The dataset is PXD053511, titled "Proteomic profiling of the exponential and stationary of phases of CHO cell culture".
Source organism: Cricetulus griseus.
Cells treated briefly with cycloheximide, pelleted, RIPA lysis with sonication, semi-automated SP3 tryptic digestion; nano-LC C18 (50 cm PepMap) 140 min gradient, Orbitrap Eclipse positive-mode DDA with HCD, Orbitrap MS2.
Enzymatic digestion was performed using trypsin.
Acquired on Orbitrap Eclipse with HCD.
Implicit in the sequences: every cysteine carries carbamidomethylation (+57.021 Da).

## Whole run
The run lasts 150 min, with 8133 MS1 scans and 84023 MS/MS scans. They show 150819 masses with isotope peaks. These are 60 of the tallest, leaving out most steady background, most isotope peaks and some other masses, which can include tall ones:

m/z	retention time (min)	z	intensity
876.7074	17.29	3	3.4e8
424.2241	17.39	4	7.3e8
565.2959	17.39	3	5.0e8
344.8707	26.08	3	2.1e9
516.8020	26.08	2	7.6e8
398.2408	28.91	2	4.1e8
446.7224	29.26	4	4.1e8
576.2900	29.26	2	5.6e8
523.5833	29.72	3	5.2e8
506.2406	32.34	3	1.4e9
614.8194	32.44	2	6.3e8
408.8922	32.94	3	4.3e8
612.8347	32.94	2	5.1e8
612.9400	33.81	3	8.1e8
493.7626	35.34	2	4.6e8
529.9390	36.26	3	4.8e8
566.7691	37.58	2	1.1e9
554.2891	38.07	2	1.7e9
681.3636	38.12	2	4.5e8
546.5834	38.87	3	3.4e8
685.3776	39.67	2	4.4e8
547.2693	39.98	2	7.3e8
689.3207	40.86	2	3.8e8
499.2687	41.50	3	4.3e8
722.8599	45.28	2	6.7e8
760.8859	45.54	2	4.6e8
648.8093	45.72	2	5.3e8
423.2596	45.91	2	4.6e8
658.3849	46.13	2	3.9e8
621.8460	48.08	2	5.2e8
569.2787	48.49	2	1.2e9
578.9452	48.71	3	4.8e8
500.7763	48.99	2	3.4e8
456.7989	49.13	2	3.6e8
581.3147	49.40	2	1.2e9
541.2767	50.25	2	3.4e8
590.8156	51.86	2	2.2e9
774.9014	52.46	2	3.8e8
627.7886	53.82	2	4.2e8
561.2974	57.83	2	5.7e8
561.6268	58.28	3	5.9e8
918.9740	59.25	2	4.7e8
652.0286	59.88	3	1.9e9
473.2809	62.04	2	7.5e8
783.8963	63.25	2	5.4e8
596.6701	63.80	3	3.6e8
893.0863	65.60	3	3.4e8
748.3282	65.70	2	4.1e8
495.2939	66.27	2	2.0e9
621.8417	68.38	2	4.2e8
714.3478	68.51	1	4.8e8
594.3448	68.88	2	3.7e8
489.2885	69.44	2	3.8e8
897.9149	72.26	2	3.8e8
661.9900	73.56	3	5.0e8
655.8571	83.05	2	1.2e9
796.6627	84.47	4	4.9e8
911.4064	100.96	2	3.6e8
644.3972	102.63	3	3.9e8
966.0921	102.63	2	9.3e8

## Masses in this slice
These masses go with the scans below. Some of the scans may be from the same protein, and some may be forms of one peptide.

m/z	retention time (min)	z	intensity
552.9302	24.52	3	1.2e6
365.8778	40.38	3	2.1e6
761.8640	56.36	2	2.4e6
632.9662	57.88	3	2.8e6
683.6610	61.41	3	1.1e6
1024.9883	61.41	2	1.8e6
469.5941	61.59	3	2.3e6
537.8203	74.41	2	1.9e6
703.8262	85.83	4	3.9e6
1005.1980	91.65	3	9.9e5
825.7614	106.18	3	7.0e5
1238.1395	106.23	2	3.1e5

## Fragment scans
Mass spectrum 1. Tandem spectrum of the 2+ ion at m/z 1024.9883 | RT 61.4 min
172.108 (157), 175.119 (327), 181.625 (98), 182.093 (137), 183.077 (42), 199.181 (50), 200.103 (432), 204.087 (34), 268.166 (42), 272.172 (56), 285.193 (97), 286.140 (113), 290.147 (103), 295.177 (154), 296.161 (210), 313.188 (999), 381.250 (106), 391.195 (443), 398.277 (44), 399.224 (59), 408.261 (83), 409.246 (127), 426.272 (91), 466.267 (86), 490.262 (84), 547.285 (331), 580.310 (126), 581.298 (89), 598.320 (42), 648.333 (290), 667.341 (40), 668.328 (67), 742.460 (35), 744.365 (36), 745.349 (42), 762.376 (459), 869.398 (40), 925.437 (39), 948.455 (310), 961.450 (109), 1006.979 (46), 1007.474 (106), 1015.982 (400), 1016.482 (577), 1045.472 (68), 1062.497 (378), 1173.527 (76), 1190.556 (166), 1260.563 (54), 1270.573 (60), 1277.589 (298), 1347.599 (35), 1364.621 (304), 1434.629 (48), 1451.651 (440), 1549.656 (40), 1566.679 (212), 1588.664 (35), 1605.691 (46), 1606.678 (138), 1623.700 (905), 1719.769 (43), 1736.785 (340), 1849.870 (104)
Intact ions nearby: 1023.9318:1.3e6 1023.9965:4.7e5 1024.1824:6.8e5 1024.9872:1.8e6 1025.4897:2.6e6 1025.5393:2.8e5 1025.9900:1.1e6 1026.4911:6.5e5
Candidate peptides:
  QALLGDSSSQNWNTGVTDR (0.99)
From: Syntaxin-6 (Stx6, A0A9J7GY95)
Ion assignments: y1 175.119, y2 290.147, y3 391.195, y4 490.262, y5 547.285, y6 648.333, y7 762.376, y8 948.455, y9 1062.497, y10 1190.556, y11 1277.589, y12 1364.621, y13 1451.651, y14 1566.679, y15 1623.700, y16 1736.785, y17 1849.870, y17²⁺ 925.437, b2 200.103, b3 313.188, b4 426.272, b6 598.320, y7-H2O 744.365, y7-NH3 745.349, y9-NH3 1045.472, y10-NH3 1173.527, y11-NH3 1260.563, y12-NH3 1347.599, y13-NH3 1434.629, y14-NH3 1549.656, y15-H2O 1605.691, y15-NH3 1606.678, y16-NH3 1719.769, b2-H2O 182.093, b2-NH3 183.077, b3-H2O 295.177, b3-NH3 296.161, b4-H2O 408.261, b4-NH3 409.246, b5-NH3 466.267, b6-H2O 580.310, b6-NH3 581.298, b7-H2O 667.341, b7-NH3 668.328, b12-NH3 1270.573, a2 172.108, a3 285.193, a4 398.277, prec-H2O²⁺ 1015.982, prec-NH3²⁺ 1016.482, internal-LGD 286.140, internal-LLGD 399.224

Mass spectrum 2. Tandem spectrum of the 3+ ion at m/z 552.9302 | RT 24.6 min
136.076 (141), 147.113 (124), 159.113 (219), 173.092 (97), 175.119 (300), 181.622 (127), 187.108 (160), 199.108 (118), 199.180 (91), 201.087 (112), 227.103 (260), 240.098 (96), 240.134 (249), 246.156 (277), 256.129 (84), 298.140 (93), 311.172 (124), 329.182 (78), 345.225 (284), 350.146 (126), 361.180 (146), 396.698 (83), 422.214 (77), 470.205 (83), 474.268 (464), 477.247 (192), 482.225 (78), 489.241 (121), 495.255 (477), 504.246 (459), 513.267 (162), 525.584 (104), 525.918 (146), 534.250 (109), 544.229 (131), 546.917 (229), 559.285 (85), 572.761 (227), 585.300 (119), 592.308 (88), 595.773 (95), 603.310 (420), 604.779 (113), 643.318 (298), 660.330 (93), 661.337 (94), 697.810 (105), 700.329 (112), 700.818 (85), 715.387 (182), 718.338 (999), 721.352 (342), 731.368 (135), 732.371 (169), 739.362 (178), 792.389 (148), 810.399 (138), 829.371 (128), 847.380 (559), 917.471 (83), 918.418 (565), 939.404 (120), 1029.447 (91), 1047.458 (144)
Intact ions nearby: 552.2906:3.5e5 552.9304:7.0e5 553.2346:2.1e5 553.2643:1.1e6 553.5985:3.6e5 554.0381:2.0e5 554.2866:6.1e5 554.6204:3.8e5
Candidate peptides:
  EKAPSPEAEDEEVAR (0.99)
From: NADP-retinol dehydrogenase (Rdh13, A0A9J7GK21)
Ion assignments: y1 175.119, y2 246.156, y3 345.225, y4 474.268, y5 603.310, y6 718.338, y7 847.380, y8 918.418, y9 1047.458, y10²⁺ 572.761, b3 329.182, b5 513.267, b7 739.362, b8 810.399, y5-H2O 585.300, y7-H2O 829.371, y9-H2O 1029.447, b2-H2O 240.134, b3-H2O 311.172, b5-H2O 495.255, b6-H2O 592.308, b7-H2O 721.352, b7-H2O²⁺ 361.180, b8-H2O 792.389, b8-H2O²⁺ 396.698, internal-EA-CO 173.092, internal-PE-CO 199.108, internal-EA 201.087, internal-PE 227.103, internal-APS 256.129, internal-PEA 298.140, internal-PSPEA 482.225

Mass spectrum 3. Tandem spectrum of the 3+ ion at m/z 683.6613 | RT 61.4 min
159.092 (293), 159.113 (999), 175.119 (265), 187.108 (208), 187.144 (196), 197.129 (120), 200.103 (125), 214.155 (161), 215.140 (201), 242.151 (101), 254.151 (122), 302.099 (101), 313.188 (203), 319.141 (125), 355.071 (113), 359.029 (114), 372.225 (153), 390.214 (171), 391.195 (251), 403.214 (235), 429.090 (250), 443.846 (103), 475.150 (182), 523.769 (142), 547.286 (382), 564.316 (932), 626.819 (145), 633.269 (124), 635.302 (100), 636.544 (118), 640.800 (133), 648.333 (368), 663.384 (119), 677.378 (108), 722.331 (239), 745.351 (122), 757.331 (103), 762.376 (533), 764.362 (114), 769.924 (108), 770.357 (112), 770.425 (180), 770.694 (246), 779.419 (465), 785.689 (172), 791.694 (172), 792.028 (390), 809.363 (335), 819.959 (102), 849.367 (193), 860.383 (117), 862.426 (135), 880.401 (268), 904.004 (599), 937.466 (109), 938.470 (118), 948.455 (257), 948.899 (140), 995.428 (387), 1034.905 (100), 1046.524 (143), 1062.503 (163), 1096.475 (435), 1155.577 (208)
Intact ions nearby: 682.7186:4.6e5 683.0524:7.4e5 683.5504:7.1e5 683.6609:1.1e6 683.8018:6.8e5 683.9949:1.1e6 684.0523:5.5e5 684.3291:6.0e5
Same neutral mass as scan 1, in a different charge state and at about the same time. The peaks in common include scan 1's b3, y1, y3, y5, y6, y7, y8 and y9.
Candidate peptides:
  QALLGDSSSQNWNTGVTDR (0.99)
From: Syntaxin-6 (Stx6, A0A9J7GY95)
Ion assignments: y1 175.119, y3 391.195, y5 547.286, y6 648.333, y7 762.376, y8 948.455, y9 1062.503, b2 200.103, b3 313.188, y7-NH3 745.351, y16-NH3²⁺ 860.383, Imm-W 159.092
Probable second peptide in the scan: GTITDASGFDPMR [z=2] - y3 403.214, y6 722.331, y7 809.363, y8 880.401, y9 995.428, y10 1096.475

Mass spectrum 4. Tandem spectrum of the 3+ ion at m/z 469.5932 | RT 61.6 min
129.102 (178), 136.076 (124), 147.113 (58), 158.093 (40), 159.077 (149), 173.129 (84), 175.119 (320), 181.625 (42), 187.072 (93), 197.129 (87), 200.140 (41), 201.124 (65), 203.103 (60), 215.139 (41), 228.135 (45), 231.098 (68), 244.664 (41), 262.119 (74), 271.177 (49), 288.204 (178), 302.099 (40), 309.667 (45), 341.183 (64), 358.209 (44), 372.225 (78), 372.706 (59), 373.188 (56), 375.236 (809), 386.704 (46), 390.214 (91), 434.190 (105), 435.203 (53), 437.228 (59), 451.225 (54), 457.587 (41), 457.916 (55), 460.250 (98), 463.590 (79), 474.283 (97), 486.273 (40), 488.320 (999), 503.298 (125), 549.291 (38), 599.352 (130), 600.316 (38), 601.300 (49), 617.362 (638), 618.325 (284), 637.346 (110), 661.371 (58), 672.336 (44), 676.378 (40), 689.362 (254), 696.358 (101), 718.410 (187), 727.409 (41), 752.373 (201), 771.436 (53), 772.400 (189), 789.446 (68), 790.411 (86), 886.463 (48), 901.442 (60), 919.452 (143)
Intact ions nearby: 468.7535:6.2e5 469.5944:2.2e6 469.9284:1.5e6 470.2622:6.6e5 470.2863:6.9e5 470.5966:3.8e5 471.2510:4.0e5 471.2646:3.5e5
Candidate peptides:
  KFNLDATELSIR (0.99)
From: Syntaxin-6 (Stx6, A0A9J7GY95)
Ion assignments: y1 175.119, y2 288.204, y3 375.236, y4 488.320, y4²⁺ 244.664, y5 617.362, y6 718.410, y7 789.446, b3 390.214, b4 503.298, b5 618.325, b5²⁺ 309.667, b6 689.362, b7 790.411, b8 919.452, y1-NH3 158.093, y2-NH3 271.177, y3-NH3 358.209, y5-H2O 599.352, y7-H2O 771.436, y8-H2O 886.463, b3-NH3 373.188, b4-NH3 486.273, b5-H2O 600.316, b5-NH3 601.300, b6-NH3 672.336, b7-H2O 772.400, b7-H2O²⁺ 386.704, b8-H2O 901.442, b8-H2O²⁺ 451.225, a6 661.371, prec-H2O³⁺ 463.590, internal-DA-CO 159.077, internal-LS-CO 173.129, internal-DA 187.072, internal-NL-CO 200.140, internal-LS 201.124, internal-TE-CO 203.103, internal-NL 228.135, internal-TE 231.098, internal-FN 262.119

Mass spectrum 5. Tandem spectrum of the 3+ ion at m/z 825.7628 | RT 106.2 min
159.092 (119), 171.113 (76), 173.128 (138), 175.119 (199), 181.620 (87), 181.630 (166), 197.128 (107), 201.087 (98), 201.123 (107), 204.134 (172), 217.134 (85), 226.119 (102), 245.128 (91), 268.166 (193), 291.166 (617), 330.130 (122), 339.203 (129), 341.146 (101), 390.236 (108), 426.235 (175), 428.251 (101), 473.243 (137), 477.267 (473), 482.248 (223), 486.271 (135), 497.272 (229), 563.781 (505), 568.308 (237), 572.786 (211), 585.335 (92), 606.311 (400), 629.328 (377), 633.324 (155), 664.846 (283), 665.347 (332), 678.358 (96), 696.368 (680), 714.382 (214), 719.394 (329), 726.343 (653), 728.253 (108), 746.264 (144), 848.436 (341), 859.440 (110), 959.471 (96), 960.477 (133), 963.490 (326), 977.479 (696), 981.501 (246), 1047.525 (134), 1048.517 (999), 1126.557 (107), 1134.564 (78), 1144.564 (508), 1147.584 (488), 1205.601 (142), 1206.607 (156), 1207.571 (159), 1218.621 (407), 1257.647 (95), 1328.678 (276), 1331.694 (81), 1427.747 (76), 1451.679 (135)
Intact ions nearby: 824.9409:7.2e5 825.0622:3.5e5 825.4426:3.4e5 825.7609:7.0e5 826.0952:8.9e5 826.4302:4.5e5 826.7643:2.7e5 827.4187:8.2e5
Candidate peptides:
  SPQLAAQPSTYLAVAEELESVSGK (0.95)
From: NADP-retinol dehydrogenase (Rdh13, A0A9J7GK21)
Ion assignments: y2 204.134, y3 291.166, y4 390.236, y5 477.267, y6 606.311, y7 719.394, y8 848.436, y9 977.479, y10 1048.517, y11 1147.584, y12 1218.621, b4 426.235, b5 497.272, b6 568.308, b7 696.368, b10 981.501, b11 1144.564, b12 1257.647, b13 1328.678, b14 1427.747, y9-H2O 959.471, b7-H2O 678.358, b10-H2O 963.490, b11-H2O 1126.557, internal-AV 171.113, internal-AE 201.087, internal-PQ 226.119, internal-AEE 330.130, internal-PQL 339.203, internal-PSTYLA 633.324

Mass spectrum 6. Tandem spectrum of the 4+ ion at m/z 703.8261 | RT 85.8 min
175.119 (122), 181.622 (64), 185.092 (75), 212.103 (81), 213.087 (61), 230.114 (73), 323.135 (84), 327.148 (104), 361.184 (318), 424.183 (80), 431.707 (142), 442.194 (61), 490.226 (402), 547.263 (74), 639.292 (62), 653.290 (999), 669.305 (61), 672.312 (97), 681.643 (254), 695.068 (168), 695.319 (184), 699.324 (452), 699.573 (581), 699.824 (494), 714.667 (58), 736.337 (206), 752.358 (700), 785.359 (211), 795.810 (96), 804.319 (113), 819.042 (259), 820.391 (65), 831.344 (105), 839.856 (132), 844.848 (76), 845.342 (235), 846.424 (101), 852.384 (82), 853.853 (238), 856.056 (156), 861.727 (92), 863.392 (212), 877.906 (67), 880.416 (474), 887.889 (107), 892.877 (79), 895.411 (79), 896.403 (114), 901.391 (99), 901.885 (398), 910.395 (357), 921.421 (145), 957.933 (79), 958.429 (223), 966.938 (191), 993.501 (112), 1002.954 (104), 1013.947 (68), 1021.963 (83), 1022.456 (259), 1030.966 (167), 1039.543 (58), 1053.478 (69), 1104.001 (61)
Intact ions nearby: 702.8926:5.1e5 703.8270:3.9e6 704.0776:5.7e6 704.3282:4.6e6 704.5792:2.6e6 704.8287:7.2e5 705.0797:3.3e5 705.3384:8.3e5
Candidate peptides: unassigned

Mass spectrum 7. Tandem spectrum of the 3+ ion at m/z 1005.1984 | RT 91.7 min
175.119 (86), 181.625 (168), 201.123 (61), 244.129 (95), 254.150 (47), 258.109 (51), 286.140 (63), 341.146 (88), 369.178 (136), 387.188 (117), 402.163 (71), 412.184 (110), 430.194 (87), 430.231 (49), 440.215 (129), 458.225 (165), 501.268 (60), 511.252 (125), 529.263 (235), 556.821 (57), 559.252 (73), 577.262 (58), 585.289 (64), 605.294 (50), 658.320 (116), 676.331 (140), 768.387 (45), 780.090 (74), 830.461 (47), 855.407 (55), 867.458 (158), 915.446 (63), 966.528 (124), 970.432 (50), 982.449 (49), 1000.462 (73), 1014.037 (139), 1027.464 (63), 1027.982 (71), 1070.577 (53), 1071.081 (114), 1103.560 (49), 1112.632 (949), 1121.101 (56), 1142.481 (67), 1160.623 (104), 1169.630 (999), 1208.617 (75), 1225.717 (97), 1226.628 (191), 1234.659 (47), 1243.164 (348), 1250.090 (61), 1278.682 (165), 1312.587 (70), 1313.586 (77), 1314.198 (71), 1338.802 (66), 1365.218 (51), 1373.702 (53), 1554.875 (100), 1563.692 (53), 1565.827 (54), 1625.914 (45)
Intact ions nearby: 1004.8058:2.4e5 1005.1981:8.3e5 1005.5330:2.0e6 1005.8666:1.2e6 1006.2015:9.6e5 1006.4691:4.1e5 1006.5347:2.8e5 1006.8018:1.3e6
Candidate peptides:
  ADVTAAFPTLGTDQASELIPGKEELNVVK (0.99)
From: Eukaryotic translation initiation factor 2D (I79_007610, G3HAZ8)
Ion assignments: y7 830.461, y10 1112.632, y10²⁺ 556.821, y11 1225.717, y12 1338.802, y14 1554.875, y15 1625.914, y19²⁺ 1014.037, y20²⁺ 1070.577, y21²⁺ 1121.101, y22²⁺ 1169.630, y23²⁺ 1243.164, y24²⁺ 1278.682, y25²⁺ 1314.198, b3 286.140, b4 387.188, b5 458.225, b6 529.263, b7 676.331, y22-H2O²⁺ 1160.623, y23-NH3²⁺ 1234.659, b4-H2O 369.178, b5-H2O 440.215, b6-H2O 511.252, b7-H2O 658.320, a5 430.231, a6 501.268, internal-VT 201.123, internal-TAA 244.129, internal-GTDQ 402.163, internal-PTLGTD 585.289, y20²⁺ 13C 1071.081

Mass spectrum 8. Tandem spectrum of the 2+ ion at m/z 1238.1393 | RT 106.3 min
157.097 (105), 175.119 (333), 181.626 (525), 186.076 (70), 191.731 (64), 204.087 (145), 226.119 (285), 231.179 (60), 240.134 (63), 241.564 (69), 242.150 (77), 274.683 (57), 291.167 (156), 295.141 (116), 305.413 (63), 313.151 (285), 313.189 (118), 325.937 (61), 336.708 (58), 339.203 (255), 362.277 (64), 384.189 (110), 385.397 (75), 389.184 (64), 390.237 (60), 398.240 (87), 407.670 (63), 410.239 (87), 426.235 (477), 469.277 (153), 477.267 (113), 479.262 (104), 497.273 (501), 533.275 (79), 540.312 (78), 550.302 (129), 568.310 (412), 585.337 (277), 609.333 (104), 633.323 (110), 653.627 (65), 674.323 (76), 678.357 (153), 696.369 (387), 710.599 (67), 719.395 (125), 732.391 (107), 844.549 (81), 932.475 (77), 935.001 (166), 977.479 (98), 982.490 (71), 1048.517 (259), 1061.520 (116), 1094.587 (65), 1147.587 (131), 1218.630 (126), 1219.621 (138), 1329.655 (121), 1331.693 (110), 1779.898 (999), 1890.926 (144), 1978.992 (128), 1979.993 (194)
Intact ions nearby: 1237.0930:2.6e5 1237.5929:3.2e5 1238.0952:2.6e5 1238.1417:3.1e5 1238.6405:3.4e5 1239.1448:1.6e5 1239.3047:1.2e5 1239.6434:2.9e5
The same neutral mass as scan 5, at another charge and at about the same time. Shared peaks include scan 5's y3, y4, y5, y7, y9, y10, y11 and y12.
Candidate peptides:
  SPQLAAQPSTYLAVAEELESVSGK (0.99)
From: NADP-retinol dehydrogenase (Rdh13, A0A9J7GK21)
Ion assignments: y3 291.167, y4 390.237, y5 477.267, y7 719.395, y9 977.479, y10 1048.517, y11 1147.587, y12 1218.630, y17 1779.898, y19 1978.992, b3 313.151, b4 426.235, b5 497.273, b6 568.310, b7 696.369, y18-NH3 1890.926, b3-H2O 295.141, b5-H2O 479.262, b6-H2O 550.302, b7-H2O 678.357, a2 157.097, a4 398.240, a5 469.277, a6 540.312, internal-PQ 226.119, internal-QL 242.150, internal-QLA 313.189, internal-PQL 339.203, internal-AQPS 384.189, internal-PQLA 410.239, internal-PQLAAQ 609.333, internal-PSTYLA 633.323, y19 13C 1979.993

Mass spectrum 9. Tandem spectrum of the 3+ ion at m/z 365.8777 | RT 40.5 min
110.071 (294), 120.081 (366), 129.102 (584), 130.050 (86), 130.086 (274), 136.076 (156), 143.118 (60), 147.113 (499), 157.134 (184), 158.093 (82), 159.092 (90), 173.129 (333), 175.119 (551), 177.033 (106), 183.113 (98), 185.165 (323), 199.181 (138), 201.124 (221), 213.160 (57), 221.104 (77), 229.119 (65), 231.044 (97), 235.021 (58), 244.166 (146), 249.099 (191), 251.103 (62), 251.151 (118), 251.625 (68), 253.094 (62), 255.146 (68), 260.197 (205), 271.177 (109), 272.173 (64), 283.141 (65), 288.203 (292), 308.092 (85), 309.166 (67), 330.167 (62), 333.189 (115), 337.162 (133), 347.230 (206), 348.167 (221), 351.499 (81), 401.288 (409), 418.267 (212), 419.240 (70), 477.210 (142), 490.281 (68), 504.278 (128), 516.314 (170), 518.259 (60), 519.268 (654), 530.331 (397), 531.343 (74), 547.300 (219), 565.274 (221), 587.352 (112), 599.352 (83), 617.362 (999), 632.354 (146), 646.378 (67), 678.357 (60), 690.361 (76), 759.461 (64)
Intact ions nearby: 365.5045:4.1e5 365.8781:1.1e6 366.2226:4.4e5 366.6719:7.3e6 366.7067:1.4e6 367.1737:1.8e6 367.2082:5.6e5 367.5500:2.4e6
Candidate peptides:
  AQHLDLASLK (0.99)
From: NADP-retinol dehydrogenase (Rdh13, A0A9J7GK21)
Ion assignments: y1 147.113, y2 260.197, y3 347.230, y4 418.267, y6 646.378, y7 759.461, b3 337.162, b5 565.274, b5²⁺ 283.141, b6 678.357, y1-H2O 129.102, y1-NH3 130.086, y4-NH3²⁺ 201.124, y9-NH3²⁺ 504.278, a3 309.166, Imm-H 110.071

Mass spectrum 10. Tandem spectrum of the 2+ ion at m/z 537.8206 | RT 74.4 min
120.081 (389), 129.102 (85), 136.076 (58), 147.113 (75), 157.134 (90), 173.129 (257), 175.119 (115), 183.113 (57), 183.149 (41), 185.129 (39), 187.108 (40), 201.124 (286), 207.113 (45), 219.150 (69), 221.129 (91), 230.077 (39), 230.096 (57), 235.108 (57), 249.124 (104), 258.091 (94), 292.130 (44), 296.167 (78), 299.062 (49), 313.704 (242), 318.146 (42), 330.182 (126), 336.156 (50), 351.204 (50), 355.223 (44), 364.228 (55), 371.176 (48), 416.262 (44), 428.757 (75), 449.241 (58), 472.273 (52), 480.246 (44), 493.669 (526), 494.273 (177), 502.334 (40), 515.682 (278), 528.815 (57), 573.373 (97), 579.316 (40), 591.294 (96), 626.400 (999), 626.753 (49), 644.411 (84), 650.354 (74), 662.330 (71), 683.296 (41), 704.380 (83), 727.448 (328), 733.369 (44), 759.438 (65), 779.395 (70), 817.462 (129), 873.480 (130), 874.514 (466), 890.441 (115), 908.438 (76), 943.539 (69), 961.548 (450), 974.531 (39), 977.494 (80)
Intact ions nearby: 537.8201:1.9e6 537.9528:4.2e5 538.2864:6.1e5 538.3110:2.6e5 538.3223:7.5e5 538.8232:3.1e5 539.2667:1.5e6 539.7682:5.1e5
Candidate peptides:
  ISFTPLQLR (0.99)
From: Extraembryonic, spermatogenesis, homeobox 1 (Esx1, A0A8C2M2B9)
Ion assignments: y1 175.119, y3 416.262, y5 626.400, y5²⁺ 313.704, y6 727.448, y6²⁺ 364.228, y7 874.514, y8 961.548, b2 201.124, b4 449.241, y6-H2O²⁺ 355.223, y7-H2O²⁺ 428.757, y8-H2O 943.539, y8-H2O²⁺ 472.273, b2-H2O 183.113, b3-H2O 330.182, a2 173.129, prec-H2O²⁺ 528.815, internal-SF-CO 207.113, internal-FT-CO 221.129, internal-SF 235.108, internal-FT 249.124, internal-SFT-H2O 318.146, internal-SFT 336.156, Imm-F 120.081

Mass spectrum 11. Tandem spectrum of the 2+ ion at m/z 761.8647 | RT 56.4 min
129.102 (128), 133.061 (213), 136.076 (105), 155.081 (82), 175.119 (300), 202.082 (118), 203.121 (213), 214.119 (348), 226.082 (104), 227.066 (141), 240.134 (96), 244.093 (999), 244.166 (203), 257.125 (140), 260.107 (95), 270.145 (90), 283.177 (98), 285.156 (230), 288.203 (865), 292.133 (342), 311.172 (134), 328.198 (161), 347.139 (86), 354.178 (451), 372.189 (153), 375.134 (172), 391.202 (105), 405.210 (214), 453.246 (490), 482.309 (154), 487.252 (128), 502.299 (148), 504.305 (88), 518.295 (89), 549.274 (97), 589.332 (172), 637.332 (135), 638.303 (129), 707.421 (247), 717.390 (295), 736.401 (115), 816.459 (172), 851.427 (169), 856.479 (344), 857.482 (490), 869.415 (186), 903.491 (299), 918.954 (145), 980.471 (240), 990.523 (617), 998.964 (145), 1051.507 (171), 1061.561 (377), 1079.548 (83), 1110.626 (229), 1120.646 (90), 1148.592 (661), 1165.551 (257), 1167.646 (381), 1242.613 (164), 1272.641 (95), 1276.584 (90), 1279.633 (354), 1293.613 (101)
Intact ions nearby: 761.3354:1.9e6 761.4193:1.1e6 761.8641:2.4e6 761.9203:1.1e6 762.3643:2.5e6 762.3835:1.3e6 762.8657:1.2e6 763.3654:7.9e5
Candidate peptides:
  DQMSASSVQALTER (0.99)
From: Syntaxin-6 (Stx6, A0A9J7GY95)
Ion assignments: y1 175.119, y3 405.210, y4 518.295, y5 589.332, y6 717.390, y7 816.459, y8 903.491, y9 990.523, y10 1061.561, y11 1148.592, y12 1279.633, b2 244.093, b3 375.134, y9-NH3²⁺ 487.252, b2-H2O 226.082, b2-NH3 227.066, a3 347.139
Probable second peptide in the scan: MVQNAEDVYEAVR [z=2] - y5 637.332, y6 736.401, y7 851.427, y8 980.471, y9 1051.507, y10 1165.551, y11 1293.613

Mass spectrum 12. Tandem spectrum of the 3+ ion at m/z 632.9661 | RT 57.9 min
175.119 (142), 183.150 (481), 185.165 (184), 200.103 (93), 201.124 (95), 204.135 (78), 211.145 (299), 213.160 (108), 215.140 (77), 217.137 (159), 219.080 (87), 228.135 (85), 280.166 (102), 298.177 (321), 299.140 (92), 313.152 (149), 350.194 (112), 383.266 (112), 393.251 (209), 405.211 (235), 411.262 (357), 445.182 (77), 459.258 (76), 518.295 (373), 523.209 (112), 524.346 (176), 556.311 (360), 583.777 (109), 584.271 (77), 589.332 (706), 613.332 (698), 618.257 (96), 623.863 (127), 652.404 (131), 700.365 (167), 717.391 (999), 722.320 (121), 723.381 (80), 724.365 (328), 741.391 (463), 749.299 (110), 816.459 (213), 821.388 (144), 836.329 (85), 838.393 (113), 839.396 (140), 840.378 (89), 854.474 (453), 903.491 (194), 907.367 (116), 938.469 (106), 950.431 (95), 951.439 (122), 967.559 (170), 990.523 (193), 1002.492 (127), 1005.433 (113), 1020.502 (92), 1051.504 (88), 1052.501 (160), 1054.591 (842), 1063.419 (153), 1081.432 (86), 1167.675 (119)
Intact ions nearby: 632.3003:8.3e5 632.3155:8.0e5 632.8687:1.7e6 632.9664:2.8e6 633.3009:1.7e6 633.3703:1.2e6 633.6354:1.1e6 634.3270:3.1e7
Compared with scan 11, the neutral mass is about 374.16 Da heavier. Recurring here: that scan's y1, y3, y4, y5, y6, y7, y8 and y9. Moved by the same mass: scan 11's b2 to 618.257 (b5 here), b3 to 749.299 (b6 here).
Candidate peptides:
  DMKDQMSASSVQALTER (0.99)
From: Syntaxin-6 (Stx6, A0A9J7GY95)
Ion assignments: y1 175.119, y3 405.211, y4 518.295, y5 589.332, y6 717.391, y7 816.459, y8 903.491, y9 990.523, b5 618.257, b6 749.299, b7 836.329, b8 907.367, b10 1081.432, y6-NH3 700.365, y6-H2O²⁺ 350.194, b8-H2O²⁺ 445.182, b10-H2O 1063.419, a2 219.080

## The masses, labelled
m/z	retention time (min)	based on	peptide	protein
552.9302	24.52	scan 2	EKAPSPEAEDEEVAR	Rdh13
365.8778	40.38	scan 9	AQHLDLASLK	Rdh13
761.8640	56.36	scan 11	DQMSASSVQALTER	Stx6
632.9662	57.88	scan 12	DMKDQMSASSVQALTER	Stx6
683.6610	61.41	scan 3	QALLGDSSSQNWNTGVTDR	Stx6
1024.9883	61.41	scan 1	QALLGDSSSQNWNTGVTDR	Stx6
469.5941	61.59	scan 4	KFNLDATELSIR	Stx6
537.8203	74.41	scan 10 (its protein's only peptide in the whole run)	ISFTPLQLR	Esx1 (rests on one peptide)
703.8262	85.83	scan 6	unassigned	-
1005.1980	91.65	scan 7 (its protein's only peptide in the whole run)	ADVTAAFPTLGTDQASELIPGKEELNVVK	Eukaryotic translation initiation factor 2D (G3HAZ8) (rests on one peptide)
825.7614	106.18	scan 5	SPQLAAQPSTYLAVAEELESVSGK	Rdh13
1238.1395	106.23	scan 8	SPQLAAQPSTYLAVAEELESVSGK	Rdh13

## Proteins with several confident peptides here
- Scans 1, 3, 4, 11 and 12: 4 peptides of Syntaxin-6 (Stx6, A0A9J7GY95). These scans cover residues 77-88, 101-117 and 121-139 of its 265 residues.
- Scans 2, 5, 8 and 9: 3 peptides of NADP-retinol dehydrogenase (Rdh13, A0A9J7GK21). These scans cover residues 93-102, 263-286 and 293-307 of its 334 residues.